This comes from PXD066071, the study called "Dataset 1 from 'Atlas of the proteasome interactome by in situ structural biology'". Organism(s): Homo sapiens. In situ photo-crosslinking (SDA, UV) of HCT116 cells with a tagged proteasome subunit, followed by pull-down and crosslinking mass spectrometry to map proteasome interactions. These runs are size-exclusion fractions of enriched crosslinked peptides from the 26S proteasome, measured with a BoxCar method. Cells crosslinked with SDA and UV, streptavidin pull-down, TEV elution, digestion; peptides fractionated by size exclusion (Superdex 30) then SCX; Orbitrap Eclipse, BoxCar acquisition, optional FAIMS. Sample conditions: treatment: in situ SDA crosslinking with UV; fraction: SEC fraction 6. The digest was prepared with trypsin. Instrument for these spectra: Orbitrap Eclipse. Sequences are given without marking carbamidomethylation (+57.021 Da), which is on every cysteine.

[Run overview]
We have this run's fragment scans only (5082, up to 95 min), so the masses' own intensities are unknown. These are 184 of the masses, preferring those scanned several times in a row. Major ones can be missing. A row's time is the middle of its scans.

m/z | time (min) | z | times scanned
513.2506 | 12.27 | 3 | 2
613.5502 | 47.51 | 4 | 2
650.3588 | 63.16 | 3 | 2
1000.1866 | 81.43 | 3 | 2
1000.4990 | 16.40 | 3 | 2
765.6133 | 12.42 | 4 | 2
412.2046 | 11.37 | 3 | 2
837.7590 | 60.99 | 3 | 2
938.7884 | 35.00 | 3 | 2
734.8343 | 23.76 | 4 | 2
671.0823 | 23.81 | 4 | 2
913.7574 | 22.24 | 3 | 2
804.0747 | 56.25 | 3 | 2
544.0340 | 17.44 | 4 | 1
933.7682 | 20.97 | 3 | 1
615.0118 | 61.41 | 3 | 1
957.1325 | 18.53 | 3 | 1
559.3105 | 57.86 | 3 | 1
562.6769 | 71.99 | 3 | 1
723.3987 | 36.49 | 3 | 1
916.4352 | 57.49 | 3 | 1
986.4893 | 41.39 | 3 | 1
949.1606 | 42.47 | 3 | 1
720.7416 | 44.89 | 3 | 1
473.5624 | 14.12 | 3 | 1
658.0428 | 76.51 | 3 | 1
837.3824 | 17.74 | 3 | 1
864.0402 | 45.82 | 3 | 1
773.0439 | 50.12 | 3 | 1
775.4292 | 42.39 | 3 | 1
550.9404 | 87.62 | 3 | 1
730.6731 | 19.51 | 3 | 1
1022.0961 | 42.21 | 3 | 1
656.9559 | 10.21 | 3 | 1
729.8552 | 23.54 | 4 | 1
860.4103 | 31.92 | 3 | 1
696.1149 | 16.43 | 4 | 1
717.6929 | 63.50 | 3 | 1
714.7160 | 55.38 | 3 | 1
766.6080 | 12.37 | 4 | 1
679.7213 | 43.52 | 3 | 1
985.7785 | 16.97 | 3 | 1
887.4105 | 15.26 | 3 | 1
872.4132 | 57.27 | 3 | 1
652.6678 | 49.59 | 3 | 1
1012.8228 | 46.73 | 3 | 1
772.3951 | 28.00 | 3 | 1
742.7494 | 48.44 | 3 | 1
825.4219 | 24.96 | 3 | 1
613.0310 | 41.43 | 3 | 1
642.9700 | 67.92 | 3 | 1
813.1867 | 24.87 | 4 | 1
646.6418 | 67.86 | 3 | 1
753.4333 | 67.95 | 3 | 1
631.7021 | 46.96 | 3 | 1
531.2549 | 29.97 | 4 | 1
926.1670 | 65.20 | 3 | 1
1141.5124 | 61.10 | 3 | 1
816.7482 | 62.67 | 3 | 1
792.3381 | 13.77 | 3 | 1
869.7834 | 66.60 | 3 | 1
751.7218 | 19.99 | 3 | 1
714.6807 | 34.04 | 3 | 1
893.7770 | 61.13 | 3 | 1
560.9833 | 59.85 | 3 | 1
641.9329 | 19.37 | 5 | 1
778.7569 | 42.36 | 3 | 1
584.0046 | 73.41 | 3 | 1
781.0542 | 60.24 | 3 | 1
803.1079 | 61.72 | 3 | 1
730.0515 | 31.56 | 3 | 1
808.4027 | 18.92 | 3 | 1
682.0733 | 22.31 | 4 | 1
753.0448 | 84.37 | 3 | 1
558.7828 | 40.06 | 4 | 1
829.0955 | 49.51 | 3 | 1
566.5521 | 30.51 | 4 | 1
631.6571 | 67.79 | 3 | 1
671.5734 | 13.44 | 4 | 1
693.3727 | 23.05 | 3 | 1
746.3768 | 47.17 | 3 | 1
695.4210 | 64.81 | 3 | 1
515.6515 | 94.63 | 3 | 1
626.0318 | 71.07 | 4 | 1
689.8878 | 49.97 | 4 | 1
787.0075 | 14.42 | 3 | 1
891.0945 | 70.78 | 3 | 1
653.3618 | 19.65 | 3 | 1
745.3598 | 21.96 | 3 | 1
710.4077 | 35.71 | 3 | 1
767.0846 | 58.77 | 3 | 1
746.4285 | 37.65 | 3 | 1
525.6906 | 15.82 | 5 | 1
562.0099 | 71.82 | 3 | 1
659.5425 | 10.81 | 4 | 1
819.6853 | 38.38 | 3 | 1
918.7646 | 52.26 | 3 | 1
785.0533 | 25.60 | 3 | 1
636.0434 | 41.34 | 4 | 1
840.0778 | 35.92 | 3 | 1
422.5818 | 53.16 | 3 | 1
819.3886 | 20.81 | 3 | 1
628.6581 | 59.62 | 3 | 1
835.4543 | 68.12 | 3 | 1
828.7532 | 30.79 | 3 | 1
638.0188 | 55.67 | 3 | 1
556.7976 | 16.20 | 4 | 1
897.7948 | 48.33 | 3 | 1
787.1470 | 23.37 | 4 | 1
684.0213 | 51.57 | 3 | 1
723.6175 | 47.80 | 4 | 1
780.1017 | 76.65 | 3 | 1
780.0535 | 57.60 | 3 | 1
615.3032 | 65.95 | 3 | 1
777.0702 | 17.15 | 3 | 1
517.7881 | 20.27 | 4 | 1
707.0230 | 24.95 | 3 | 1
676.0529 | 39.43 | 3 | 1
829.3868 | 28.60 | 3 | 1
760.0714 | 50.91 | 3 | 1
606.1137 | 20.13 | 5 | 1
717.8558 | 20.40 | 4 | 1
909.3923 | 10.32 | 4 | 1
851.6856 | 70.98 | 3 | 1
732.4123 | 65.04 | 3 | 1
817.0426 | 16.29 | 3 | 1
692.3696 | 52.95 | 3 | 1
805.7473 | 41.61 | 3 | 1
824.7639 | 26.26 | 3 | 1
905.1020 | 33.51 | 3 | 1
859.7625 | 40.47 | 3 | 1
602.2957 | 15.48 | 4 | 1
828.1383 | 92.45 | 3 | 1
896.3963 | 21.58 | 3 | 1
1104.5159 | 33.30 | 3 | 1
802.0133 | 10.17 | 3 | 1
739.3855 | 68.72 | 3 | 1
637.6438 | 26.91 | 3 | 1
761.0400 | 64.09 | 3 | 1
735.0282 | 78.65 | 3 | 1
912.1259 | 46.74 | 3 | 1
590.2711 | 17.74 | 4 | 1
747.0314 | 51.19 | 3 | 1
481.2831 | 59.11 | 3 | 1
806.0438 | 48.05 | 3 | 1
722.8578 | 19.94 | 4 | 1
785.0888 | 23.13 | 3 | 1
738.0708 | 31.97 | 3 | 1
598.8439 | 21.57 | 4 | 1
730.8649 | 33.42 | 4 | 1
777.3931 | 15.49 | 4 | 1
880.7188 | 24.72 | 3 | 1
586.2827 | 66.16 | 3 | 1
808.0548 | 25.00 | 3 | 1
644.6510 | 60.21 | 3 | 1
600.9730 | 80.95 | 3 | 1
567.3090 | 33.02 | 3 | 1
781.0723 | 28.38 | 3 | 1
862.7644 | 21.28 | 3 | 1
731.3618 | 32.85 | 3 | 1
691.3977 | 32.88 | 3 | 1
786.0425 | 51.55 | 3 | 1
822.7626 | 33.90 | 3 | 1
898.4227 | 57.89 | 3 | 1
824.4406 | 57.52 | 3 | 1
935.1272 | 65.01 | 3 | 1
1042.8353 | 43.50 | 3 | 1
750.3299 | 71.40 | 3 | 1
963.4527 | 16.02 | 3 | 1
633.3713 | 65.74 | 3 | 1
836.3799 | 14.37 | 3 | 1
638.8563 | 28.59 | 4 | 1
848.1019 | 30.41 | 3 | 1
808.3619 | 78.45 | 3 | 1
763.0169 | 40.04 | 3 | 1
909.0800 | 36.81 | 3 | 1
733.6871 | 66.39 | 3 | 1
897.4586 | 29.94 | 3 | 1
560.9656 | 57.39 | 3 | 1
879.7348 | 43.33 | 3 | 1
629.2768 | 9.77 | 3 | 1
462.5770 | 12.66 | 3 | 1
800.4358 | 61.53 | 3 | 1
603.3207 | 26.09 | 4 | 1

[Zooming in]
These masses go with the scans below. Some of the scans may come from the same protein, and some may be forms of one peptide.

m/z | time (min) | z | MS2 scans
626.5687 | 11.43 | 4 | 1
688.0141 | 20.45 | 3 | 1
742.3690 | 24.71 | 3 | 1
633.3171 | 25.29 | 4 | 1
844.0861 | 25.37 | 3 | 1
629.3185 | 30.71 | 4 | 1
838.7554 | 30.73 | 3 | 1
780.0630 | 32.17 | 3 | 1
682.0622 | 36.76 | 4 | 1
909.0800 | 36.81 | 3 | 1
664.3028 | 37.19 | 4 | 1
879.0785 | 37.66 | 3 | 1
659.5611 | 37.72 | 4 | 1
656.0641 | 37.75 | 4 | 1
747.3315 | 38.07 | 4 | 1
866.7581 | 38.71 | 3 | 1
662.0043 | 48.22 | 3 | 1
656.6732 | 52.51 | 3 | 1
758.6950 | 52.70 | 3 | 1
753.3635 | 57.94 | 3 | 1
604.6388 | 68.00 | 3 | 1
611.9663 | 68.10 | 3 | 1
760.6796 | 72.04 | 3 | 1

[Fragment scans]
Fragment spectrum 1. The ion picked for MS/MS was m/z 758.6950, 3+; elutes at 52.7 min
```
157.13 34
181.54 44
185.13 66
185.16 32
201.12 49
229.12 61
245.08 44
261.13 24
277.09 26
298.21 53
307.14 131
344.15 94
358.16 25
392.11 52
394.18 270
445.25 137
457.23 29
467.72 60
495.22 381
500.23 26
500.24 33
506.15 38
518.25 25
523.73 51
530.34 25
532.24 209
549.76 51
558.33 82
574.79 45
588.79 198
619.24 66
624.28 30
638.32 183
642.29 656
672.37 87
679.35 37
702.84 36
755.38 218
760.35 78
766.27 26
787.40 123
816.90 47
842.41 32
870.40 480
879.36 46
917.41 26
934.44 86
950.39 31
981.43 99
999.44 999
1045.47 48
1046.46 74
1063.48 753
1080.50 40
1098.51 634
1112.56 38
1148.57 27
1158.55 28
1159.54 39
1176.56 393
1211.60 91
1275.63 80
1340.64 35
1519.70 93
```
Candidates:
- LALM[+15.9949]LNDM[+15.9949]ELVEDIFTSCK [high, 99%]
Ions assigned: 157.13 -> a2 | 185.13 -> b2 | 201.12 -> internal-VE-CO | 229.12 -> internal-VE | 245.08 -> internal-ED | 261.13 -> internal-LM[+15.9949] | 277.09 -> internal-M[+15.9949]E | 298.21 -> b3 | 307.14 -> y2 | 344.15 -> internal-VED | 358.16 -> internal-EDI | 392.11 -> internal-DM[+15.9949]E | 394.18 -> y3 | 445.25 -> b4 | 457.23 -> internal-LVED | 495.22 -> y4 | 500.23 -> y8 2+ | 506.15 -> internal-NDM[+15.9949]E | 530.34 -> a5 | 549.76 -> y9 2+ | 558.33 -> b5 | 624.28 -> y5-H2O | 642.29 -> y5 | 672.37 -> b6 | 755.38 -> y6 | 787.40 -> b7 | 870.40 -> y7 | 917.41 -> b8-NH3 | 934.44 -> b8 | 981.43 -> y8-H2O | 999.44 -> y8 | 1045.47 -> y17 2+ | 1046.46 -> b9-NH3 | 1063.48 -> b9 | 1080.50 -> y9-H2O | 1098.51 -> y9 | 1112.56 -> b10-CH4SO | 1148.57 -> a10 | 1158.55 -> b10-H2O | 1159.54 -> b10-NH3 | 1176.56 -> b10 | 1211.60 -> y10 | 1275.63 -> b11 | 1340.64 -> y11 | 1519.70 -> b13

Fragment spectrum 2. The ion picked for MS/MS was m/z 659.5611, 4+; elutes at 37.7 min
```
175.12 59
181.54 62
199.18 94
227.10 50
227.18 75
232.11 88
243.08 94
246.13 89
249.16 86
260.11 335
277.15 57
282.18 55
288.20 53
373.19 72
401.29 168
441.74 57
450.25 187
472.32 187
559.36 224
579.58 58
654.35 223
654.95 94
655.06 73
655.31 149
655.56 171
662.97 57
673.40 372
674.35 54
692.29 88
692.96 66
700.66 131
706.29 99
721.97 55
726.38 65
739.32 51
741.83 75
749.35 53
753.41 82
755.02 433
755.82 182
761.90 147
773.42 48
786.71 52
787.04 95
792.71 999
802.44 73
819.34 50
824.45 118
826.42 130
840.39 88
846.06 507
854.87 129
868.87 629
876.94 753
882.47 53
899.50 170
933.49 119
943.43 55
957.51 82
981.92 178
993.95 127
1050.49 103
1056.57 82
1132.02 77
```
Candidates:
- VCLYLTSCVNYVPEPENSALLR + a calcium ion in place of two protons (+37.947 Da) (site open) [fairly high, 90%]
Ions assigned: 175.12 -> y1 | 232.11 -> a2 | 260.11 -> b2 | 288.20 -> y2 | 373.19 -> b3 | 401.29 -> y3 | 441.74 -> y8-NH3 2+ | 450.25 -> y8 2+ | 472.32 -> y4 | 559.36 -> y5 | 655.06 -> p-H2O 4+ | 655.31 -> p-NH3 4+ | 655.56 -> p-NH3 4+ isotope | 673.40 -> y6 | 802.44 -> y7 | 882.47 -> y8-NH3 | 899.50 -> y8 | 943.43 -> y16 2+ | 993.95 -> y17 2+ | 1050.49 -> y18 2+ | 1132.02 -> y19 2+

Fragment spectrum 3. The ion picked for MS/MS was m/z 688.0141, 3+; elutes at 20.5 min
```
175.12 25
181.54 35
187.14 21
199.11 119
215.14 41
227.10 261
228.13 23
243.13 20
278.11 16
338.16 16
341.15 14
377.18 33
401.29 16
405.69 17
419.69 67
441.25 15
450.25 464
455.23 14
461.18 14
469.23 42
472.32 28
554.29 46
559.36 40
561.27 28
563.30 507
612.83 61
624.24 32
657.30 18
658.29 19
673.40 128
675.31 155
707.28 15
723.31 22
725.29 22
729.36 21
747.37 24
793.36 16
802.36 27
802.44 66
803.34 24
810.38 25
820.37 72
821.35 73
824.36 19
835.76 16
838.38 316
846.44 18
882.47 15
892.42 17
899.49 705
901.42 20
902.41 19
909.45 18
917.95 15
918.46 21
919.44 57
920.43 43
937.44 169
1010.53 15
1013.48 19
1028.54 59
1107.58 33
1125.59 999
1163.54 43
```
Against scan 2, this peptide measures about 573.19 Da lighter. Recurring here: that scan's y1, y3, y4, y5, y6, y7, y8 and y8 2+.
Candidates:
- LTSCVNYVPEPENSALLR [high, 99%]
Ions assigned: 175.12 -> y1 | 187.14 -> a2 | 199.11 -> internal-PE-CO | 215.14 -> b2 | 227.10 -> internal-PE | 278.11 -> internal-NY | 341.15 -> internal-PEN | 377.18 -> internal-VNY | 401.29 -> y3 | 441.25 -> y8-H2O 2+ | 450.25 -> y8 2+ | 461.18 -> internal-SCVN | 472.32 -> y4 | 554.29 -> y10-H2O 2+ | 559.36 -> y5 | 561.27 -> b5 | 563.30 -> y10 2+ | 612.83 -> y11 2+ | 657.30 -> b6-H2O | 658.29 -> b6-NH3 | 673.40 -> y6 | 675.31 -> b6 | 802.44 -> y7 | 810.38 -> a7 | 820.37 -> b7-H2O | 821.35 -> b7-NH3 | 838.38 -> b7 | 882.47 -> y8-NH3 | 899.49 -> y8 | 909.45 -> a8 | 919.44 -> b8-H2O | 920.43 -> b8-NH3 | 937.44 -> b8 | 1010.53 -> y9-H2O | 1028.54 -> y9 | 1107.58 -> y10-H2O | 1125.59 -> y10 | 1163.54 -> b10

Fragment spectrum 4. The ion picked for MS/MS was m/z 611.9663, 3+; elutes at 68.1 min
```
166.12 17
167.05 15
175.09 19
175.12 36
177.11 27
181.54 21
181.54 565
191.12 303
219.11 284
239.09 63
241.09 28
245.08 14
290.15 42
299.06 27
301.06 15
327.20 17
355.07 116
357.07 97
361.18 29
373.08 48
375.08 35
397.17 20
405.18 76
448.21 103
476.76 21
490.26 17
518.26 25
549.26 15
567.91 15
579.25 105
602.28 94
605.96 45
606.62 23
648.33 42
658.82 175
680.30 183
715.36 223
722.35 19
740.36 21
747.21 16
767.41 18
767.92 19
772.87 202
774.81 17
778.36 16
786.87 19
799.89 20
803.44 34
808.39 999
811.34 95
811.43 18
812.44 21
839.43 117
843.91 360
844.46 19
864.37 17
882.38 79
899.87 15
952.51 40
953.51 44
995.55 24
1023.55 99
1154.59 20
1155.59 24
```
Candidates: no reliable match

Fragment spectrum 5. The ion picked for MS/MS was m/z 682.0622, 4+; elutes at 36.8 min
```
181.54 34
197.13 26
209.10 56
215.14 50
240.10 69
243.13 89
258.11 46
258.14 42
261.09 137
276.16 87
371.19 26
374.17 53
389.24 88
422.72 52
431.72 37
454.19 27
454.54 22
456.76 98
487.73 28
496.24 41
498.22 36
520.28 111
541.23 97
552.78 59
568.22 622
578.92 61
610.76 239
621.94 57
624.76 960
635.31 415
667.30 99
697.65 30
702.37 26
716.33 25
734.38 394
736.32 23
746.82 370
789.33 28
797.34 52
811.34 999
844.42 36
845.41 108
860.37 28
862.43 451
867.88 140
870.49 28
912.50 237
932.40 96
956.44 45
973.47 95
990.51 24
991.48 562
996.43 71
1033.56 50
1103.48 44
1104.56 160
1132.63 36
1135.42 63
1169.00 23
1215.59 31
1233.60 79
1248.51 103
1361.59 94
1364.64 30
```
Candidates:
- AHNAEHEACDLLMEIEQVDMLEK [high, 99%]
Ions assigned: 209.10 -> b2 | 215.14 -> internal-EI-CO | 240.10 -> internal-EQ-H2O | 243.13 -> internal-EI | 258.11 -> internal-EQ | 258.14 -> y2-H2O | 261.09 -> internal-ME | 276.16 -> y2 | 371.19 -> internal-IEQ | 374.17 -> internal-LME | 389.24 -> y3 | 422.72 -> y7-H2O 2+ | 431.72 -> y7 2+ | 454.54 -> b12 3+ | 487.73 -> y8-NH3 2+ | 496.24 -> y8 2+ | 498.22 -> b13 3+ | 520.28 -> y4 | 541.23 -> b14 3+ | 552.78 -> y9 2+ | 568.22 -> b10 2+ | 578.92 -> b15 3+ | 621.94 -> b16 3+ | 624.76 -> b11 2+ | 635.31 -> y5 | 697.65 -> b18 3+ | 734.38 -> y6 | 746.82 -> b13 2+ | 789.33 -> b7 | 811.34 -> b14 2+ | 844.42 -> y7-H2O | 845.41 -> y7-NH3 | 860.37 -> b8 | 862.43 -> y7 | 867.88 -> b15 2+ | 932.40 -> b16 2+ | 973.47 -> y8-H2O | 991.48 -> y8 | 996.43 -> b17 2+ | 1103.48 -> b19 2+ | 1104.56 -> y9 | 1135.42 -> b10 | 1169.00 -> b20 2+ | 1215.59 -> y10-H2O | 1233.60 -> y10 | 1248.51 -> b11 | 1361.59 -> b12 | 1364.64 -> y11

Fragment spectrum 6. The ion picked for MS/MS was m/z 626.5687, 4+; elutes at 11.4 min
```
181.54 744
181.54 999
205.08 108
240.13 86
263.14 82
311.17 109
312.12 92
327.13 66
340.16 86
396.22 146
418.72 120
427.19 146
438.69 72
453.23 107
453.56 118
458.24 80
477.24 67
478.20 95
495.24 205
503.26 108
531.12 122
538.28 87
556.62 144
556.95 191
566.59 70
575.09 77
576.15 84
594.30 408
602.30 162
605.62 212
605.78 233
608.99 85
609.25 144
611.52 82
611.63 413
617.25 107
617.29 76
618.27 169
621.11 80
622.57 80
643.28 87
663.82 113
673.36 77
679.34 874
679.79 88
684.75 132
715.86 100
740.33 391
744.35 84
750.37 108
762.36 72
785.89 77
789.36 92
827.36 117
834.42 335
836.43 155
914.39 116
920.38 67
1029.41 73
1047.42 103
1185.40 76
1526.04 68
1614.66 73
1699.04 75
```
Candidates:
- APVQPQQSPAAAPGGTDEKPSGKER [fairly high, 90%]
Ions assigned: 240.13 -> internal-PAA | 311.17 -> internal-PAAA | 396.22 -> b4 | 453.23 -> y13 3+ | 453.56 -> y13 3+ isotope | 556.62 -> y17 3+ | 556.95 -> y17 3+ isotope | 602.30 -> y11 2+ | 673.36 -> y6 | 679.34 -> y13 2+ | 750.37 -> y15 2+ | 785.89 -> y16 2+ | 834.42 -> y17 2+ | 836.43 -> b8

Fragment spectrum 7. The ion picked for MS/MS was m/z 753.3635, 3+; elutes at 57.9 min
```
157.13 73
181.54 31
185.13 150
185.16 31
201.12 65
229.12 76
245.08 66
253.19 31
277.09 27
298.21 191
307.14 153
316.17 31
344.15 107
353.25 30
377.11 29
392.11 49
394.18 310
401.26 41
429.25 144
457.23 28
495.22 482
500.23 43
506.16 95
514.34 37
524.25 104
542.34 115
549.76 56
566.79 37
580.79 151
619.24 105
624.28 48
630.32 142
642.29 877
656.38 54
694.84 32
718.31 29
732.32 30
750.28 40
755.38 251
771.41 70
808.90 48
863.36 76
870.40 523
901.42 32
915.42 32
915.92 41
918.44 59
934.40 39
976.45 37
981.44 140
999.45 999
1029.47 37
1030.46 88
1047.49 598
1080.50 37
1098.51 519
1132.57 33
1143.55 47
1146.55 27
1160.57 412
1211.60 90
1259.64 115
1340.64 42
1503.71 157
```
Against scan 1, the neutral mass is about 15.99 Da lighter. Recurring here: scan 1's y6, y7, y8, y8 2+, y9, y9 2+, y10 and y11. Moved by the same mass: that scan's b4 to 429.25, b5 to 542.34, b6 to 656.38, b7 to 771.41, b8 to 918.44.
Candidates:
- LALMLNDM[+15.9949]ELVEDIFTSCK [high, 99%]
Ions assigned: 157.13 -> a2 | 185.13 -> b2 | 201.12 -> internal-VE-CO | 229.12 -> internal-VE | 245.08 -> internal-ED | 277.09 -> internal-M[+15.9949]E | 298.21 -> b3 | 307.14 -> y2 | 316.17 -> internal-ALM | 344.15 -> internal-VED | 377.11 -> internal-NDM[+15.9949] | 392.11 -> internal-DM[+15.9949]E | 394.18 -> y3 | 401.26 -> a4 | 429.25 -> b4 | 457.23 -> internal-LVED | 495.22 -> y4 | 500.23 -> y8 2+ | 506.16 -> internal-NDM[+15.9949]E | 514.34 -> a5 | 542.34 -> b5 | 549.76 -> y9 2+ | 624.28 -> y5-H2O | 642.29 -> y5 | 656.38 -> b6 | 755.38 -> y6 | 771.41 -> b7 | 870.40 -> y7 | 901.42 -> b8-NH3 | 915.42 -> y15 2+ | 915.92 -> y15 2+ isotope | 918.44 -> b8 | 981.44 -> y8-H2O | 999.45 -> y8 | 1029.47 -> b9-H2O | 1030.46 -> b9-NH3 | 1047.49 -> b9 | 1080.50 -> y9-H2O | 1098.51 -> y9 | 1132.57 -> a10 | 1143.55 -> b10-NH3 | 1160.57 -> b10 | 1211.60 -> y10 | 1259.64 -> b11 | 1340.64 -> y11 | 1503.71 -> b13

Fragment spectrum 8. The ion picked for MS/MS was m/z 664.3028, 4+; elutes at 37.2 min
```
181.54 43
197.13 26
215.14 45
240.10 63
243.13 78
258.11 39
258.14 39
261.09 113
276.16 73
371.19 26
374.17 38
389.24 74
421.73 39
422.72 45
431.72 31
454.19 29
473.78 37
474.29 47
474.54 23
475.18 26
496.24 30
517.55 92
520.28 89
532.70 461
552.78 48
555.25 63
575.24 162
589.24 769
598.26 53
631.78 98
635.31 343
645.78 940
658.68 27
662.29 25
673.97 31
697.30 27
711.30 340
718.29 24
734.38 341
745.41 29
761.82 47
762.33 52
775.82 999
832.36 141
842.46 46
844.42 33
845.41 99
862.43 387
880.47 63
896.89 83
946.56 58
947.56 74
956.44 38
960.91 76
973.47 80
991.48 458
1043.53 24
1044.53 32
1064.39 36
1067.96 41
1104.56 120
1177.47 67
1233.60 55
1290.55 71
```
Relative to scan 5, this peptide measures about 71.04 Da lighter. Shared peaks include that scan's y6, y7, y7 2+, y8, y8 2+, y9, y9 2+ and y10. Shifted by that mass, divided by the ion's charge: that scan's b7 to 718.29 (b6 here), b10 to 1064.39 (b9 here), b10 2+ to 532.70 (b9 2+ here), b11 to 1177.47 (b10 here), b12 to 1290.55 (b11 here).
Candidates:
- HNAEHEACDLLMEIEQVDMLEK [high, 99%]
Ions assigned: 215.14 -> internal-EI-CO | 240.10 -> internal-EQ-H2O | 243.13 -> internal-EI | 258.11 -> internal-EQ | 258.14 -> y2-H2O | 261.09 -> internal-ME | 276.16 -> y2 | 371.19 -> internal-IEQ | 374.17 -> internal-LME | 389.24 -> y3 | 422.72 -> y7-H2O 2+ | 431.72 -> y7 2+ | 474.54 -> b12 3+ | 475.18 -> b8 2+ | 496.24 -> y8 2+ | 517.55 -> b13 3+ | 520.28 -> y4 | 532.70 -> b9 2+ | 552.78 -> y9 2+ | 555.25 -> b14 3+ | 598.26 -> b15 3+ | 635.31 -> y5 | 645.78 -> b11 2+ | 673.97 -> b17 3+ | 711.30 -> b12 2+ | 718.29 -> b6 | 734.38 -> y6 | 775.82 -> b13 2+ | 832.36 -> b14 2+ | 844.42 -> y7-H2O | 845.41 -> y7-NH3 | 862.43 -> y7 | 896.89 -> b15 2+ | 960.91 -> b16 2+ | 973.47 -> y8-H2O | 991.48 -> y8 | 1064.39 -> b9 | 1067.96 -> b18 2+ | 1104.56 -> y9 | 1177.47 -> b10 | 1233.60 -> y10 | 1290.55 -> b11

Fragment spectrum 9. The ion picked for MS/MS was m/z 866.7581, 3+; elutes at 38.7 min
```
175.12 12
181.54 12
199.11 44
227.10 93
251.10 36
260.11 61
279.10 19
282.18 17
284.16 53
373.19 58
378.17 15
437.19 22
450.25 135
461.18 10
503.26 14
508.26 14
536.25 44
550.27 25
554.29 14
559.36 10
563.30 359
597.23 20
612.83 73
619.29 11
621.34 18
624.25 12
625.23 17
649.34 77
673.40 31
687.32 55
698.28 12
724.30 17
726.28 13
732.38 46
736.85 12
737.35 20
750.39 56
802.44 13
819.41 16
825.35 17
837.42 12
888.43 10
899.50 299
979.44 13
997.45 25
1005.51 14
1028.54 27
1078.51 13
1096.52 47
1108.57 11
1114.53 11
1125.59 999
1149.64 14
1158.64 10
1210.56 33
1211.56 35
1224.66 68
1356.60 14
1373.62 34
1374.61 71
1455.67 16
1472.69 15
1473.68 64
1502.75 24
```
Against scan 2, the neutral mass is about 36.96 Da lighter. Shared peaks include that scan's b2, b3, y1, y5, y6, y7, y8 and y8 2+.
Candidates:
- VCLYLTSCVN[+0.9840]YVPEPENSALLR [fairly high, 90%]
- VCLYLTSCVNYVPEPENSALLR isolated at M+1 [very low, 5%]
Ions assigned under the best match: 175.12 -> y1 | 199.11 -> internal-PE-CO | 227.10 -> internal-PE | 251.10 -> internal-N[+0.9840]Y-CO | 260.11 -> b2 | 279.10 -> internal-N[+0.9840]Y | 373.19 -> b3 | 378.17 -> internal-VN[+0.9840]Y | 437.19 -> internal-CLY | 450.25 -> y8 2+ | 508.26 -> a4 | 536.25 -> b4 | 550.27 -> internal-CLYL | 554.29 -> y10-H2O 2+ | 559.36 -> y5 | 563.30 -> y10 2+ | 612.83 -> y11 2+ | 621.34 -> a5 | 649.34 -> b5 | 673.40 -> y6 | 732.38 -> b6-H2O | 750.39 -> b6 | 802.44 -> y7 | 819.41 -> b7-H2O | 837.42 -> b7 | 899.50 -> y8 | 979.44 -> b8-H2O | 997.45 -> b8 | 1028.54 -> y9 | 1078.51 -> b9-H2O | 1096.52 -> b9 | 1108.57 -> y10-NH3 | 1125.59 -> y10 | 1211.56 -> b10 | 1224.66 -> y11 | 1356.60 -> b11-H2O | 1374.61 -> b11 | 1455.67 -> b12-H2O | 1473.68 -> b12 | 1502.75 -> y13

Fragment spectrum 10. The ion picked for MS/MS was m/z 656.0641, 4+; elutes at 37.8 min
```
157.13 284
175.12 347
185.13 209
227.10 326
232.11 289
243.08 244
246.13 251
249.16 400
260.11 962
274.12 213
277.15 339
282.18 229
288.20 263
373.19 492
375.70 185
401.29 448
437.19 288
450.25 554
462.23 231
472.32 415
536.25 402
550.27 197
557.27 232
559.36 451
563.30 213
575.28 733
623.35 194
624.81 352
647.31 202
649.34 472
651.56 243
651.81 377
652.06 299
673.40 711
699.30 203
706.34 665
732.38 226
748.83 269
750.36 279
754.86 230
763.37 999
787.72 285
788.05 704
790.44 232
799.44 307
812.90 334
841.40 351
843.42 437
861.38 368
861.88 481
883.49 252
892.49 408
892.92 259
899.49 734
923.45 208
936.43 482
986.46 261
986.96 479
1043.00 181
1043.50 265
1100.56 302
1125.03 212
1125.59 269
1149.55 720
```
Compared with scan 2, the neutral mass is about 13.99 Da lighter. Shared peaks include that scan's y1, y2, y3, y4, y5, y6, y8 and y8 2+. Shifted by that mass, divided by the ion's charge: scan 2's y16 2+ to 936.43, y17 2+ to 986.96, y18 2+ to 1043.50, y19 2+ to 1125.03.
Candidates:
- VCLYLTSCVNYVPEPENSALLR + an aluminium ion in place of three protons (+23.958 Da) (site open) [fairly high, 90%]
Ions assigned: 157.13 -> internal-AL-CO | 175.12 -> y1 | 185.13 -> internal-AL | 227.10 -> internal-PE | 232.11 -> a2 | 246.13 -> internal-CL-CO | 249.16 -> internal-LY-CO | 260.11 -> b2 | 274.12 -> internal-CL | 277.15 -> internal-LY | 288.20 -> y2 | 373.19 -> b3 | 401.29 -> y3 | 437.19 -> internal-CLY | 450.25 -> y8 2+ | 472.32 -> y4 | 536.25 -> b4 | 550.27 -> internal-CLYL | 559.36 -> y5 | 575.28 -> y10 2+ | 624.81 -> y11 2+ | 649.34 -> b5 | 651.56 -> p-H2O 4+ | 651.81 -> p-NH3 4+ | 652.06 -> p-NH3 4+ isotope | 673.40 -> y6 | 706.34 -> y12 2+ | 732.38 -> b6-H2O | 754.86 -> y13-NH3 2+ | 763.37 -> y13 2+ | 812.90 -> y14 2+ | 892.92 -> y15 2+ | 899.49 -> y8 | 936.43 -> y16 2+ | 986.96 -> y17 2+ | 1043.50 -> y18 2+ | 1125.03 -> y19 2+ | 1149.55 -> y10

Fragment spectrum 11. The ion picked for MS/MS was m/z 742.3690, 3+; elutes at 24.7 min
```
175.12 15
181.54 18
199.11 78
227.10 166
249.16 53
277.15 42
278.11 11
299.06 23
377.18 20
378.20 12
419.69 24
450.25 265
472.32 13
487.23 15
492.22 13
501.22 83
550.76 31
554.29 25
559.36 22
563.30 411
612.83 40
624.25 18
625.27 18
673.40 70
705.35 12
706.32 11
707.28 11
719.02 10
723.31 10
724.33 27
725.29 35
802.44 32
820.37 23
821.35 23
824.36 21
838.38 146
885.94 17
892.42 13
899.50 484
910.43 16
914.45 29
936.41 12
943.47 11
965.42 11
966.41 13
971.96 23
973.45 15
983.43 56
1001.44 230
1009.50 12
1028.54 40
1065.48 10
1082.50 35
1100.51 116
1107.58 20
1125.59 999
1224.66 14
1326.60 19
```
Compared with scan 3, this peptide measures about 163.06 Da heavier. Recurring here: scan 3's y6, y7, y8, y8 2+, y9, y10, y10 2+ and y11 2+. Shifted by that mass: that scan's b2 to 378.20 (b3 here), b5 to 724.33 (b6 here), b6 to 838.38 (b7 here), b7 to 1001.44 (b8 here), b8 to 1100.51 (b9 here).
Candidates:
- YLTSCVNYVPEPENSALLR [high, 99%]
Ions assigned: 175.12 -> y1 | 199.11 -> internal-PE-CO | 227.10 -> internal-PE | 249.16 -> a2 | 277.15 -> b2 | 278.11 -> internal-NY | 377.18 -> internal-VNY | 378.20 -> b3 | 450.25 -> y8 2+ | 472.32 -> y4 | 554.29 -> y10-H2O 2+ | 559.36 -> y5 | 563.30 -> y10 2+ | 612.83 -> y11 2+ | 625.27 -> b5 | 673.40 -> y6 | 706.32 -> b6-H2O | 724.33 -> b6 | 802.44 -> y7 | 820.37 -> b7-H2O | 821.35 -> b7-NH3 | 838.38 -> b7 | 899.50 -> y8 | 973.45 -> a8 | 983.43 -> b8-H2O | 1001.44 -> b8 | 1028.54 -> y9 | 1082.50 -> b9-H2O | 1100.51 -> b9 | 1107.58 -> y10-H2O | 1125.59 -> y10 | 1224.66 -> y11 | 1326.60 -> b11

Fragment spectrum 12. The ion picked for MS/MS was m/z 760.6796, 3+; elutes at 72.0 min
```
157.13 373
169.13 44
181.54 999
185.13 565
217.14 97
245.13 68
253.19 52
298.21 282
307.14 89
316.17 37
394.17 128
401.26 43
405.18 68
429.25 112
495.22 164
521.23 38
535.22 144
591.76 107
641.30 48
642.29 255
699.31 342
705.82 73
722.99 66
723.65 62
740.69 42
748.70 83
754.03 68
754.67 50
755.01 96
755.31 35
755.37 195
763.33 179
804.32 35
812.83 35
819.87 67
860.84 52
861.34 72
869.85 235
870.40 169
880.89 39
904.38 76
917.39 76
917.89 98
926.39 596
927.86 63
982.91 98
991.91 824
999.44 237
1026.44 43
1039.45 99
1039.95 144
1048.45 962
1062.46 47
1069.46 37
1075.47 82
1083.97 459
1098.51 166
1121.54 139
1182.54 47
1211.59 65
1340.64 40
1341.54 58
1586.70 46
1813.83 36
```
Against scan 1, this peptide measures about 5.95 Da heavier. The peaks in common include scan 1's y4, y5, y6, y7, y8, y9, y10 and y11. Moved by the same mass, divided by the ion's charge: that scan's y17 2+ to 1048.45.
Candidates:
- LALMLNDMELVEDIFTSCK with a calcium ion in place of two protons (+37.947 Da); the site is not settled [fairly high, 90%]
Ions assigned: 157.13 -> a2 | 185.13 -> b2 | 217.14 -> internal-LM-CO | 245.13 -> internal-LM | 298.21 -> b3 | 307.14 -> y2 | 316.17 -> internal-ALM | 394.17 -> y3 | 401.26 -> a4 | 429.25 -> b4 | 495.22 -> y4 | 642.29 -> y5 | 699.31 -> y17 3+ | 722.99 -> y18 3+ | 754.67 -> p-H2O 3+ | 755.01 -> p-NH3 3+ | 755.37 -> y6 | 804.32 -> y13-NH3 2+ | 812.83 -> y13 2+ | 860.84 -> y14-H2O 2+ | 861.34 -> y14-NH3 2+ | 869.85 -> y14 2+ | 870.40 -> y7 | 917.39 -> y15-H2O 2+ | 917.89 -> y15-NH3 2+ | 926.39 -> y15 2+ | 982.91 -> y16-H2O 2+ | 991.91 -> y16 2+ | 999.44 -> y8 | 1039.45 -> y17-H2O 2+ | 1039.95 -> y17-NH3 2+ | 1048.45 -> y17 2+ | 1075.47 -> y18-NH3 2+ | 1083.97 -> y18 2+ | 1098.51 -> y9 | 1211.59 -> y10 | 1340.64 -> y11

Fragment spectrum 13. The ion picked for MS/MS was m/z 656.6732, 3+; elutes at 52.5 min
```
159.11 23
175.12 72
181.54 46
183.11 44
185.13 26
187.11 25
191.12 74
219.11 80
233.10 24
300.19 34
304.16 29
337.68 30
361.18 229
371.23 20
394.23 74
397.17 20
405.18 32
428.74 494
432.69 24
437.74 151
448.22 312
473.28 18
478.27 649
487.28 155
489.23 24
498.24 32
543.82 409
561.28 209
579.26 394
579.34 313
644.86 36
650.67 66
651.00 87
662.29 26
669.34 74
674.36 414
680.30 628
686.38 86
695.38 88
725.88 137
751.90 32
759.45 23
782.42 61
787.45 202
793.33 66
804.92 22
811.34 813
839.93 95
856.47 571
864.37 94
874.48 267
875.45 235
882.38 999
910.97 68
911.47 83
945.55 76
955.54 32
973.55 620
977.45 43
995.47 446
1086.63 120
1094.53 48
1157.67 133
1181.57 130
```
Candidates:
- RFAADIISVLAMTMSGER [high, 99%]
Ions assigned: 159.11 -> internal-SV-CO | 175.12 -> y1 | 185.13 -> internal-LA | 187.11 -> internal-SV | 191.12 -> internal-FA-CO | 219.11 -> internal-FA | 233.10 -> internal-MT | 300.19 -> internal-ISV | 304.16 -> y2 | 337.68 -> b6 2+ | 361.18 -> y3 | 371.23 -> internal-SVLA | 394.23 -> b7 2+ | 397.17 -> y7-H2O 2+ | 405.18 -> internal-FAAD | 428.74 -> b8-H2O 2+ | 432.69 -> y8-H2O 2+ | 437.74 -> b8 2+ | 448.22 -> y4 | 478.27 -> b9-H2O 2+ | 487.28 -> b9 2+ | 489.23 -> y9-H2O 2+ | 498.24 -> y9 2+ | 543.82 -> b10 2+ | 561.28 -> b5 | 579.26 -> y5 | 579.34 -> b11 2+ | 644.86 -> b12 2+ | 650.67 -> p-H2O 3+ | 651.00 -> p-NH3 3+ | 662.29 -> y6-H2O | 674.36 -> b6 | 680.30 -> y6 | 686.38 -> b13-H2O 2+ | 695.38 -> b13 2+ | 751.90 -> b14-H2O 2+ | 759.45 -> a7 | 787.45 -> b7 | 793.33 -> y7-H2O | 811.34 -> y7 | 856.47 -> b8-H2O | 864.37 -> y8-H2O | 874.48 -> b8 | 882.38 -> y8 | 945.55 -> a9 | 955.54 -> b9-H2O | 973.55 -> b9 | 977.45 -> y9-H2O | 995.47 -> y9 | 1086.63 -> b10 | 1094.53 -> y10 | 1157.67 -> b11 | 1181.57 -> y11

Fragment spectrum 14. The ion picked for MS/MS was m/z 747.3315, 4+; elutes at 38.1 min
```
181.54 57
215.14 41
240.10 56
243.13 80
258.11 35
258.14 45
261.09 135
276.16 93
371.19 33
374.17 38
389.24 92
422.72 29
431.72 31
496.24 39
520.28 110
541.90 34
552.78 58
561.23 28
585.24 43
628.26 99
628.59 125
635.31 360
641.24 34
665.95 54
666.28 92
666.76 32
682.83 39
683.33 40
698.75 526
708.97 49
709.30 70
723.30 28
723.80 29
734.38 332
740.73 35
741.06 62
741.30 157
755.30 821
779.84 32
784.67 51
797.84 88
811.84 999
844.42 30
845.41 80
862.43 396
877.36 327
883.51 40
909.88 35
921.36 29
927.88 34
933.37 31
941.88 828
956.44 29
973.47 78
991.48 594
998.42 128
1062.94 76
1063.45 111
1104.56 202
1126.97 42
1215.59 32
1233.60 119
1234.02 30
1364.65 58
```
Relative to scan 5, this peptide measures about 261.08 Da heavier. The peaks in common include that scan's y7, y7 2+, y8, y8 2+, y9, y9 2+, y10 and y11. Moved by the same mass, divided by the ion's charge: scan 5's b10 2+ to 698.75 (b12 2+ here), b11 2+ to 755.30 (b13 2+ here), b13 2+ to 877.36 (b15 2+ here), b13 3+ to 585.24 (b15 3+ here), b14 2+ to 941.88 (b16 2+ here).
Candidates:
- NM[+15.9949]AHNAEHEACDLLMEIEQVDMLEK [high, 98%]
Ions assigned: 215.14 -> internal-EI-CO | 240.10 -> internal-EQ-H2O | 243.13 -> internal-EI | 258.11 -> internal-EQ | 258.14 -> y2-H2O | 261.09 -> internal-ME | 276.16 -> y2 | 371.19 -> internal-IEQ | 374.17 -> internal-LME | 389.24 -> y3 | 422.72 -> y7-H2O 2+ | 431.72 -> y7 2+ | 496.24 -> y8 2+ | 520.28 -> y4 | 552.78 -> y9 2+ | 561.23 -> b10 2+ | 585.24 -> b15 3+ | 628.26 -> b16 3+ | 628.59 -> b16 3+ isotope | 635.31 -> y5 | 641.24 -> b11 2+ | 665.95 -> b17 3+ | 666.28 -> b17 3+ isotope | 682.83 -> y11 2+ | 683.33 -> y11 2+ isotope | 698.75 -> b12 2+ | 708.97 -> b18 3+ | 709.30 -> b18 3+ isotope | 734.38 -> y6 | 755.30 -> b13 2+ | 784.67 -> b20 3+ | 811.84 -> b14 2+ | 844.42 -> y7-H2O | 845.41 -> y7-NH3 | 862.43 -> y7 | 877.36 -> b15 2+ | 921.36 -> b8 | 933.37 -> b16-NH3 2+ | 941.88 -> b16 2+ | 973.47 -> y8-H2O | 991.48 -> y8 | 998.42 -> b17 2+ | 1062.94 -> b18 2+ | 1063.45 -> b18 2+ isotope | 1104.56 -> y9 | 1126.97 -> b19 2+ | 1215.59 -> y10-H2O | 1233.60 -> y10 | 1234.02 -> b21 2+ | 1364.65 -> y11

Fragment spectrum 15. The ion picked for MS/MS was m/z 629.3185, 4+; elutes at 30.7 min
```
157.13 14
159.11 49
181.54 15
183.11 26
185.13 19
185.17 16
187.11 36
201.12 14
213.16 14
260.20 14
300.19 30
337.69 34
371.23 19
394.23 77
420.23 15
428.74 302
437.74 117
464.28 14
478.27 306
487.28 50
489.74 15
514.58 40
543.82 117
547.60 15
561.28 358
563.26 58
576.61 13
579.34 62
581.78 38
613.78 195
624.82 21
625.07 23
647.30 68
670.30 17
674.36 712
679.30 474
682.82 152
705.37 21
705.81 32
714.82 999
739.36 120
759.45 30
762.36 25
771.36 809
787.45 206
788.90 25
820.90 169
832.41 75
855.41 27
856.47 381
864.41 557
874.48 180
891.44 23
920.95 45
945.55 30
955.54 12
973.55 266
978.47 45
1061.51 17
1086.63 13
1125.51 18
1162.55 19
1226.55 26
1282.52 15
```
Against scan 13, the neutral mass is about 546.25 Da heavier. The peaks in common include scan 13's b7 2+, b8, b8 2+, b9, b9 2+, b10, b10 2+ and b11 2+. Shifted by that mass, divided by the ion's charge: scan 13's y5 to 1125.51 (y9 here), y6 to 1226.55 (y10 here), y9 2+ to 771.36 (y13 2+ here).
Candidates:
- RFAADIISVLAMTM[+15.9949]SGERECLK [high, 99%]
Ions assigned: 157.13 -> internal-LA-CO | 159.11 -> internal-SV-CO | 183.11 -> internal-IS-H2O | 185.13 -> internal-LA | 185.17 -> internal-VL-CO | 187.11 -> internal-SV | 201.12 -> internal-IS | 213.16 -> internal-VL | 260.20 -> y2 | 300.19 -> internal-ISV | 337.69 -> b6 2+ | 371.23 -> internal-SVLA | 394.23 -> b7 2+ | 420.23 -> y3 | 428.74 -> b8-H2O 2+ | 437.74 -> b8 2+ | 478.27 -> b9-H2O 2+ | 487.28 -> b9 2+ | 489.74 -> y8 2+ | 514.58 -> y13 3+ | 543.82 -> b10 2+ | 547.60 -> y14 3+ | 561.28 -> b5 | 563.26 -> y9 2+ | 576.61 -> y15 3+ | 579.34 -> b11 2+ | 581.78 -> y10-CH4SO 2+ | 613.78 -> y10 2+ | 624.82 -> p-H2O 4+ | 625.07 -> p-NH3 4+ | 647.30 -> y11-CH4SO 2+ | 670.30 -> y11-H2O 2+ | 674.36 -> b6 | 679.30 -> y11 2+ | 682.82 -> y12-CH4SO 2+ | 705.37 -> y5 | 705.81 -> y12-H2O 2+ | 714.82 -> y12 2+ | 739.36 -> y13-CH4SO 2+ | 759.45 -> a7 | 762.36 -> y13-H2O 2+ | 771.36 -> y13 2+ | 787.45 -> b7 | 788.90 -> y14-CH4SO 2+ | 820.90 -> y14 2+ | 832.41 -> b16-NH3 2+ | 855.41 -> y15-H2O 2+ | 856.47 -> b8-H2O | 864.41 -> y15 2+ | 874.48 -> b8 | 891.44 -> y7 | 920.95 -> y16 2+ | 945.55 -> a9 | 955.54 -> b9-H2O | 973.55 -> b9 | 978.47 -> y8 | 1061.51 -> y9-CH4SO | 1086.63 -> b10 | 1125.51 -> y9 | 1162.55 -> y10-CH4SO | 1226.55 -> y10

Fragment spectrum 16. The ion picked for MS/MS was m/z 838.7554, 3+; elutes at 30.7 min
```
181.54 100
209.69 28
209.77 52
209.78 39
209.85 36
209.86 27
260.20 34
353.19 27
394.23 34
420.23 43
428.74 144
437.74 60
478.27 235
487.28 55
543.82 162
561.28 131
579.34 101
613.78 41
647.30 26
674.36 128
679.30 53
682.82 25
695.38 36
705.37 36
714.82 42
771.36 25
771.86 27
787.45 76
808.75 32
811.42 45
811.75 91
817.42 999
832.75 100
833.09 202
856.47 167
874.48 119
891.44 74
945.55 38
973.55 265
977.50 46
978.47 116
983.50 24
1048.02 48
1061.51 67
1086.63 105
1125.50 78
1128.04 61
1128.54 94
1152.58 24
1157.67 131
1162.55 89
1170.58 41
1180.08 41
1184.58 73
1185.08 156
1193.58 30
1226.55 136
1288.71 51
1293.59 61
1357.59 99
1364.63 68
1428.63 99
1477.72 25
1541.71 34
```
The same neutral mass as scan 15, at another charge and at about the same time. Recurring here: scan 15's y7, y8, y9, y10, y10 2+, y11 2+, y12 2+ and y13 2+.
Candidates:
- RFAADIISVLAMTM[+15.9949]SGERECLK [high, 99%]
Ions assigned: 260.20 -> y2 | 353.19 -> y5 2+ | 394.23 -> b7 2+ | 420.23 -> y3 | 428.74 -> b8-H2O 2+ | 437.74 -> b8 2+ | 478.27 -> b9-H2O 2+ | 487.28 -> b9 2+ | 543.82 -> b10 2+ | 561.28 -> b5 | 579.34 -> b11 2+ | 613.78 -> y10 2+ | 647.30 -> y11-CH4SO 2+ | 674.36 -> b6 | 679.30 -> y11 2+ | 682.82 -> y12-CH4SO 2+ | 695.38 -> b13 2+ | 705.37 -> y5 | 714.82 -> y12 2+ | 771.36 -> y13 2+ | 771.86 -> y13 2+ isotope | 787.45 -> b7 | 817.42 -> p-CH4SO 3+ | 832.75 -> p-H2O 3+ | 833.09 -> p-NH3 3+ | 856.47 -> b8-H2O | 874.48 -> b8 | 891.44 -> y7 | 945.55 -> a9 | 973.55 -> b9 | 977.50 -> y17 2+ | 978.47 -> y8 | 983.50 -> b18 2+ | 1048.02 -> b19 2+ | 1061.51 -> y9-CH4SO | 1086.63 -> b10 | 1125.50 -> y9 | 1128.04 -> b20 2+ | 1128.54 -> b20 2+ isotope | 1157.67 -> b11 | 1162.55 -> y10-CH4SO | 1170.58 -> y21-H2O 2+ | 1184.58 -> b21 2+ | 1185.08 -> b21 2+ isotope | 1226.55 -> y10 | 1288.71 -> b12 | 1293.59 -> y11-CH4SO | 1357.59 -> y11 | 1364.63 -> y12-CH4SO | 1428.63 -> y12 | 1477.72 -> y13-CH4SO | 1541.71 -> y13

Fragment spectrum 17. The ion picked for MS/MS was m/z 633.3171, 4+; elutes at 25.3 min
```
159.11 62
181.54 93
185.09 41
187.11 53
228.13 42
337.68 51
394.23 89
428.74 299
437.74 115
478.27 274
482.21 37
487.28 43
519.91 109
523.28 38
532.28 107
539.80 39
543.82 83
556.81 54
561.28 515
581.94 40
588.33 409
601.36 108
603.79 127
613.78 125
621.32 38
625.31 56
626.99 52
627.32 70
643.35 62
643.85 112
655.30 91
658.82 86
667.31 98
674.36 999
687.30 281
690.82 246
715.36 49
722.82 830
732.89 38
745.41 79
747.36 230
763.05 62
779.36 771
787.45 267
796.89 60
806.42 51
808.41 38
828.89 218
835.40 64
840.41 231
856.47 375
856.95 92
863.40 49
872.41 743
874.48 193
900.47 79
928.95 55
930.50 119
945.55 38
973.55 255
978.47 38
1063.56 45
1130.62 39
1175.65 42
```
Compared with scan 15, the neutral mass is about 15.99 Da heavier. Recurring here: scan 15's b7 2+, b8, b8 2+, b9, b9 2+, b10 2+, y8 and y10 2+. Shifted by that mass, divided by the ion's charge: that scan's y11 2+ to 687.30, y12 2+ to 722.82, y13 2+ to 779.36, y13 3+ to 519.91, y14 2+ to 828.89.
Candidates:
- RFAADIISVLAM[+15.9949]TM[+15.9949]SGERECLK [fairly high, 90%]
Ions assigned: 159.11 -> internal-SV-CO | 187.11 -> internal-SV | 337.68 -> b6 2+ | 394.23 -> b7 2+ | 428.74 -> b8-H2O 2+ | 437.74 -> b8 2+ | 478.27 -> b9-H2O 2+ | 482.21 -> y12 3+ | 487.28 -> b9 2+ | 519.91 -> y13 3+ | 543.82 -> b10 2+ | 561.28 -> b5 | 581.94 -> y15 3+ | 613.78 -> y10 2+ | 643.85 -> b12-H2O 2+ | 655.30 -> y11-CH4SO 2+ | 674.36 -> b6 | 687.30 -> y11 2+ | 690.82 -> y12-CH4SO 2+ | 722.82 -> y12 2+ | 747.36 -> y13-CH4SO 2+ | 779.36 -> y13 2+ | 787.45 -> b7 | 796.89 -> y14-CH4SO 2+ | 828.89 -> y14 2+ | 840.41 -> b16-NH3 2+ | 856.47 -> b8-H2O | 863.40 -> y15-H2O 2+ | 872.41 -> y15 2+ | 874.48 -> b8 | 928.95 -> y16 2+ | 945.55 -> a9 | 973.55 -> b9 | 978.47 -> y8

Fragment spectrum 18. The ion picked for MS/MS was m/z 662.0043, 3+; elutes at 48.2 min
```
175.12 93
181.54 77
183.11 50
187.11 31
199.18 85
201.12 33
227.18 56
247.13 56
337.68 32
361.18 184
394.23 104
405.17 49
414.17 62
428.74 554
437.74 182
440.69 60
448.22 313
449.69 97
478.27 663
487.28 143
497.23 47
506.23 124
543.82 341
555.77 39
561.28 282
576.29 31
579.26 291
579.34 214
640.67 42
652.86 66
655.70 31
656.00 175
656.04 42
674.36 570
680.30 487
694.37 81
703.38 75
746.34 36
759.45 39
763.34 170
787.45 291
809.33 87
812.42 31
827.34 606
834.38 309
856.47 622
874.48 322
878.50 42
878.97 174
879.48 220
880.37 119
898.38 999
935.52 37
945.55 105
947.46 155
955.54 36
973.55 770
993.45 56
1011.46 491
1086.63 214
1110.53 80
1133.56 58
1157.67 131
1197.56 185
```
Compared with scan 13, the neutral mass is about 15.99 Da heavier. Recurring here: that scan's b10 2+, b11, b11 2+, y1, y3, y4, y5 and y6. Shifted by that mass, divided by the ion's charge: scan 13's b12 2+ to 652.86, b13 2+ to 703.38, y7 to 827.34, y8 to 898.38, y9 to 1011.46.
Candidates:
- RFAADIISVLAM[+15.9949]TMSGER [high, 99%]
Ions assigned: 175.12 -> y1 | 183.11 -> internal-IS-H2O | 187.11 -> internal-SV | 199.18 -> internal-II-CO | 201.12 -> internal-IS | 227.18 -> internal-II | 337.68 -> b6 2+ | 361.18 -> y3 | 394.23 -> b7 2+ | 405.17 -> y7-H2O 2+ | 414.17 -> y7 2+ | 428.74 -> b8-H2O 2+ | 437.74 -> b8 2+ | 440.69 -> y8-H2O 2+ | 448.22 -> y4 | 449.69 -> y8 2+ | 478.27 -> b9-H2O 2+ | 487.28 -> b9 2+ | 497.23 -> y9-H2O 2+ | 506.23 -> y9 2+ | 543.82 -> b10 2+ | 555.77 -> y10 2+ | 561.28 -> b5 | 579.26 -> y5 | 579.34 -> b11 2+ | 640.67 -> p-CH4SO 3+ | 652.86 -> b12 2+ | 656.00 -> p-H2O 3+ | 674.36 -> b6 | 680.30 -> y6 | 694.37 -> b13-H2O 2+ | 703.38 -> b13 2+ | 759.45 -> a7 | 763.34 -> y7-CH4SO | 787.45 -> b7 | 809.33 -> y7-H2O | 812.42 -> b15 2+ | 827.34 -> y7 | 834.38 -> y8-CH4SO | 856.47 -> b8-H2O | 874.48 -> b8 | 880.37 -> y8-H2O | 898.38 -> y8 | 945.55 -> a9 | 947.46 -> y9-CH4SO | 955.54 -> b9-H2O | 973.55 -> b9 | 993.45 -> y9-H2O | 1011.46 -> y9 | 1086.63 -> b10 | 1110.53 -> y10 | 1133.56 -> y11-CH4SO | 1157.67 -> b11 | 1197.56 -> y11

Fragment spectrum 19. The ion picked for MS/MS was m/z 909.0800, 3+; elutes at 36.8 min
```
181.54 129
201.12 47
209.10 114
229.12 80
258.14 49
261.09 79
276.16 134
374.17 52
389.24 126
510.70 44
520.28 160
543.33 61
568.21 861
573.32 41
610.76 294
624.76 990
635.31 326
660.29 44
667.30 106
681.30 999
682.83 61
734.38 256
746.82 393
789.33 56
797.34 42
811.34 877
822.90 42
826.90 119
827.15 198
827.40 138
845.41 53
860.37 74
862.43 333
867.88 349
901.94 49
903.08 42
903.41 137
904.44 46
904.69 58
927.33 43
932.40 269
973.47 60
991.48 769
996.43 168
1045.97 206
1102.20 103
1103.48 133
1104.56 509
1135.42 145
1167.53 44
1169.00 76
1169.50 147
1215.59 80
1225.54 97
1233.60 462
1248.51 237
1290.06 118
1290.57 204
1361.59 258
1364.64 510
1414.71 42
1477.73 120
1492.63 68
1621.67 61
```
Same neutral mass as scan 5, in a different charge state and at about the same time. The peaks in common include scan 5's y4, y5, y6, y7, y8, y9, y10 and y11.
Candidates:
- AHNAEHEACDLLMEIEQVDMLEK [high, 99%]
Ions assigned: 201.12 -> internal-DL-CO | 209.10 -> b2 | 229.12 -> internal-DL | 258.14 -> y2-H2O | 261.09 -> internal-ME | 276.16 -> y2 | 374.17 -> internal-LME | 389.24 -> y3 | 510.70 -> b9 2+ | 520.28 -> y4 | 568.21 -> b10 2+ | 624.76 -> b11 2+ | 635.31 -> y5 | 660.29 -> b6 | 681.30 -> b12 2+ | 682.83 -> y11 2+ | 734.38 -> y6 | 746.82 -> b13 2+ | 789.33 -> b7 | 811.34 -> b14 2+ | 845.41 -> y7-NH3 | 860.37 -> b8 | 862.43 -> y7 | 867.88 -> b15 2+ | 903.08 -> p-H2O 3+ | 903.41 -> p-NH3 3+ | 932.40 -> b16 2+ | 973.47 -> y8-H2O | 991.48 -> y8 | 996.43 -> b17 2+ | 1045.97 -> b18 2+ | 1103.48 -> b19 2+ | 1104.56 -> y9 | 1135.42 -> b10 | 1169.00 -> b20 2+ | 1169.50 -> b20 2+ isotope | 1215.59 -> y10-H2O | 1225.54 -> b21 2+ | 1233.60 -> y10 | 1248.51 -> b11 | 1290.06 -> b22 2+ | 1290.57 -> b22 2+ isotope | 1361.59 -> b12 | 1364.64 -> y11 | 1477.73 -> y12 | 1492.63 -> b13 | 1621.67 -> b14

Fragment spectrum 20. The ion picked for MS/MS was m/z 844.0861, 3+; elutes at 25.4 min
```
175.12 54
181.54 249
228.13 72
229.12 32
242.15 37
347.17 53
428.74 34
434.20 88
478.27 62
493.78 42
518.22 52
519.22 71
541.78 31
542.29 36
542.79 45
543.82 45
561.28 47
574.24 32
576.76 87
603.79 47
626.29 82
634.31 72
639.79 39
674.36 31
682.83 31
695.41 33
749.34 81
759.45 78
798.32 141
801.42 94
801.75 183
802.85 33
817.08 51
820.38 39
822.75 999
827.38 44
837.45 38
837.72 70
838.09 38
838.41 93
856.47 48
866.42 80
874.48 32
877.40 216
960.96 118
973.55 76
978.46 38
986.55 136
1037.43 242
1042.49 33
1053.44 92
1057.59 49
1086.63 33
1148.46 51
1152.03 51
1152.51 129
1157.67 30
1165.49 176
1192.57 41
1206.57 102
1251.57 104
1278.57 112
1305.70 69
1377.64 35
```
The same neutral mass as scan 17, at another charge and at about the same time. Recurring here: scan 17's b5, b6, b8, b9, b10 2+ and y8.
Candidates:
- RFAADIISVLAM[+15.9949]TM[+15.9949]SGERECLK [fairly high, 90%]
Ions assigned: 428.74 -> b8-H2O 2+ | 478.27 -> b9-H2O 2+ | 543.82 -> b10 2+ | 561.28 -> b5 | 674.36 -> b6 | 820.38 -> y14-NH3 2+ | 822.75 -> p-CH4SO 3+ | 838.09 -> p-H2O 3+ | 838.41 -> p-NH3 3+ | 856.47 -> b8-H2O | 874.48 -> b8 | 973.55 -> b9 | 978.46 -> y8 | 1086.63 -> b10 | 1157.67 -> b11 | 1192.57 -> b21 2+

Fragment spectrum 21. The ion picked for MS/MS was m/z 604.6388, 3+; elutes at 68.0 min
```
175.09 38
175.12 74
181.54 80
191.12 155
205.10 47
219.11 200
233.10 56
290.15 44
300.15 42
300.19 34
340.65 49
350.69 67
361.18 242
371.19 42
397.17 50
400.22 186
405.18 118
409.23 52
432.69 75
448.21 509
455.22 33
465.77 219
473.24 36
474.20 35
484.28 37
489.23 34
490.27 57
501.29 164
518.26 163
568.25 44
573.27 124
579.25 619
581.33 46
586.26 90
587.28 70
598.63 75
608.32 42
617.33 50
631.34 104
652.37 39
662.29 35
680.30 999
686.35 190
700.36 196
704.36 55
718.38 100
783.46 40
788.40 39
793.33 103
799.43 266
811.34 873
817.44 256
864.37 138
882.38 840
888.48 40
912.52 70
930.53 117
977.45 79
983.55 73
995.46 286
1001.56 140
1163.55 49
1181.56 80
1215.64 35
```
Against scan 13, the neutral mass is about 156.10 Da lighter. The peaks in common include that scan's y3, y4, y5, y6, y7, y8, y9 and y11. Shifted by that mass: that scan's b5 to 405.18 (b4 here), b6 to 518.26 (b5 here), b7 to 631.34 (b6 here), b8 to 718.38 (b7 here), b9 to 817.44 (b8 here).
Candidates:
- FAADIISVLAMTMSGER [high, 99%]
Ions assigned: 175.12 -> y1 | 191.12 -> a2 | 205.10 -> internal-MT-CO | 219.11 -> b2 | 233.10 -> internal-MT | 290.15 -> b3 | 300.15 -> internal-ADI | 300.19 -> internal-ISV | 340.65 -> y6 2+ | 361.18 -> y3 | 371.19 -> internal-AADI | 397.17 -> y7-H2O 2+ | 405.18 -> b4 | 432.69 -> y8-H2O 2+ | 448.21 -> y4 | 489.23 -> y9-H2O 2+ | 490.27 -> a5 | 518.26 -> b5 | 579.25 -> y5 | 598.63 -> p-H2O 3+ | 631.34 -> b6 | 662.29 -> y6-H2O | 680.30 -> y6 | 700.36 -> b7-H2O | 718.38 -> b7 | 788.40 -> y15-H2O 2+ | 793.33 -> y7-H2O | 799.43 -> b8-H2O | 811.34 -> y7 | 817.44 -> b8 | 864.37 -> y8-H2O | 882.38 -> y8 | 912.52 -> b9-H2O | 930.53 -> b9 | 977.45 -> y9-H2O | 983.55 -> b10-H2O | 995.46 -> y9 | 1001.56 -> b10 | 1163.55 -> y11-H2O | 1181.56 -> y11 | 1215.64 -> b12-H2O

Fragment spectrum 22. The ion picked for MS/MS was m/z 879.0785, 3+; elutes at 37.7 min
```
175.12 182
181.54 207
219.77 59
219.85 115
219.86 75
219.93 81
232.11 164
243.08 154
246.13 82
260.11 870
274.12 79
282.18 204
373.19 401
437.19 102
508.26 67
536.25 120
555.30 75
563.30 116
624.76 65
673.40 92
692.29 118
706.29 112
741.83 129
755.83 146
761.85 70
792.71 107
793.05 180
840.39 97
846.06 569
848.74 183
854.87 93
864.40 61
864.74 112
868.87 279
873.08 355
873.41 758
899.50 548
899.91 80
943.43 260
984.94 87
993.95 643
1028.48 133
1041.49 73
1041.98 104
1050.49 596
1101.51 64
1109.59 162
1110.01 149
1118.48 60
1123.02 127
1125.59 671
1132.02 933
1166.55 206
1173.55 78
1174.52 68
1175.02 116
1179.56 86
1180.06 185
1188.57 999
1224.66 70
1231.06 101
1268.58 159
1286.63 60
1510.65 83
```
Same neutral mass and time as scan 2, whose b2, b3, y6, y8, y16 2+, y17 2+, y18 2+ and y19 2+ recur. So it is probably the same peptide, though this scan can't settle it alone.
Candidates: unidentified

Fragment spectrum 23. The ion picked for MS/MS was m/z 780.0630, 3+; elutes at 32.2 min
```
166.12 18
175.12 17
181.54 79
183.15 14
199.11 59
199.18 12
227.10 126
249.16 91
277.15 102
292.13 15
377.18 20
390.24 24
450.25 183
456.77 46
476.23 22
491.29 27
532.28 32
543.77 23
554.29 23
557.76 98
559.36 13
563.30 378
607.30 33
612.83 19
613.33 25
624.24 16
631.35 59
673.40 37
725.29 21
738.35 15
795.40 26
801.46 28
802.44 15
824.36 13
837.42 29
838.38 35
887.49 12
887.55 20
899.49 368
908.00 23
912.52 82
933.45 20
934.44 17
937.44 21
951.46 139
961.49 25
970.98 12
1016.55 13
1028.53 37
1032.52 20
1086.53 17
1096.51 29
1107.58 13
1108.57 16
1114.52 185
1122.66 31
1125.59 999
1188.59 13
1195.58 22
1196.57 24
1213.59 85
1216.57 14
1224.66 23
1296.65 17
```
Compared with scan 11, the neutral mass is about 113.08 Da heavier. Recurring here: that scan's y7, y8, y8 2+, y9, y10, y10 2+, y11 and y11 2+. Shifted by that mass: that scan's b2 to 390.24 (b3 here), b3 to 491.29 (b4 here), b5 to 738.35 (b6 here), b6 to 837.42 (b7 here), b7 to 951.46 (b8 here).
Candidates:
- LYLTSCVNYVPEPENSALLR [high, 99%]
Ions assigned: 175.12 -> y1 | 199.11 -> internal-PE-CO | 227.10 -> internal-PE | 249.16 -> a2 | 277.15 -> b2 | 377.18 -> internal-VNY | 390.24 -> b3 | 450.25 -> y8 2+ | 491.29 -> b4 | 554.29 -> y10-H2O 2+ | 559.36 -> y5 | 563.30 -> y10 2+ | 612.83 -> y11 2+ | 613.33 -> y11 2+ isotope | 673.40 -> y6 | 738.35 -> b6 | 802.44 -> y7 | 837.42 -> b7 | 899.49 -> y8 | 933.45 -> b8-H2O | 934.44 -> b8-NH3 | 951.46 -> b8 | 1028.53 -> y9 | 1086.53 -> a9 | 1096.51 -> b9-H2O | 1107.58 -> y10-H2O | 1108.57 -> y10-NH3 | 1114.52 -> b9 | 1125.59 -> y10 | 1195.58 -> b10-H2O | 1196.57 -> b10-NH3 | 1213.59 -> b10 | 1224.66 -> y11

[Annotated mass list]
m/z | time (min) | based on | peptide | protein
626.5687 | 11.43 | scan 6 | APVQPQQSPAAAPGGTDEKPSGKER | PSMD2
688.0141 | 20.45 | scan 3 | LTSCVNYVPEPENSALLR | PSMD2
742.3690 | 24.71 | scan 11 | YLTSCVNYVPEPENSALLR | PSMD2
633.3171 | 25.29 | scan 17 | RFAADIISVLAM[+15.9949]TM[+15.9949]SGERECLK | PSMD2
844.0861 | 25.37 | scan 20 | RFAADIISVLAM[+15.9949]TM[+15.9949]SGERECLK | PSMD2
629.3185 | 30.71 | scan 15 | RFAADIISVLAMTM[+15.9949]SGERECLK | PSMD2
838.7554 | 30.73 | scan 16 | RFAADIISVLAMTM[+15.9949]SGERECLK | PSMD2
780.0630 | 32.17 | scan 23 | LYLTSCVNYVPEPENSALLR | PSMD2
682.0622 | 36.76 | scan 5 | AHNAEHEACDLLMEIEQVDMLEK | PSMD2
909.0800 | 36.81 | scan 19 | AHNAEHEACDLLMEIEQVDMLEK | PSMD2
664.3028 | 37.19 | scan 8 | HNAEHEACDLLMEIEQVDMLEK | PSMD2
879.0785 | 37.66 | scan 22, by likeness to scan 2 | VCLYLTSCVNYVPEPENSALLR and a calcium ion in place of two protons (+37.947 Da), position not fixed by the fragments | PSMD2
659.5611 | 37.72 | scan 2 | VCLYLTSCVNYVPEPENSALLR and a calcium ion in place of two protons (+37.947 Da), position not fixed by the fragments | PSMD2
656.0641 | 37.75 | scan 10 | VCLYLTSCVNYVPEPENSALLR plus an aluminium ion in place of three protons (+23.958 Da), site not determined | PSMD2
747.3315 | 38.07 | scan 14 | NM[+15.9949]AHNAEHEACDLLMEIEQVDMLEK | PSMD2
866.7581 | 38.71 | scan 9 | VCLYLTSCVN[+0.9840]YVPEPENSALLR | PSMD2
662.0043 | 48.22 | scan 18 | RFAADIISVLAM[+15.9949]TMSGER | PSMD2
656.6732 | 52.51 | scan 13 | RFAADIISVLAMTMSGER | PSMD2
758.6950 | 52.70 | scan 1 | LALM[+15.9949]LNDM[+15.9949]ELVEDIFTSCK | PSMD2
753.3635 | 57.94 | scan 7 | LALMLNDM[+15.9949]ELVEDIFTSCK | PSMD2
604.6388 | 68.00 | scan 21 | FAADIISVLAMTMSGER | PSMD2
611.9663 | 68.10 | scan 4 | unassigned | -
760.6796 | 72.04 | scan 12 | LALMLNDMELVEDIFTSCK plus a calcium ion in place of two protons (+37.947 Da), site not determined | PSMD2

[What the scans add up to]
- Scans 1, 2, 3, 5, 6, 7, 8, 9, 10, 11, 12, 13, 14, 15, 16, 17, 18, 19, 20, 21 and 23: 12 peptides of 26S proteasome non-ATPase regulatory subunit 2 (PSMD2, Q13200). These scans cover residues 9-33, 120-141, 195-219, 229-250 and 268-286 of its 908 residues.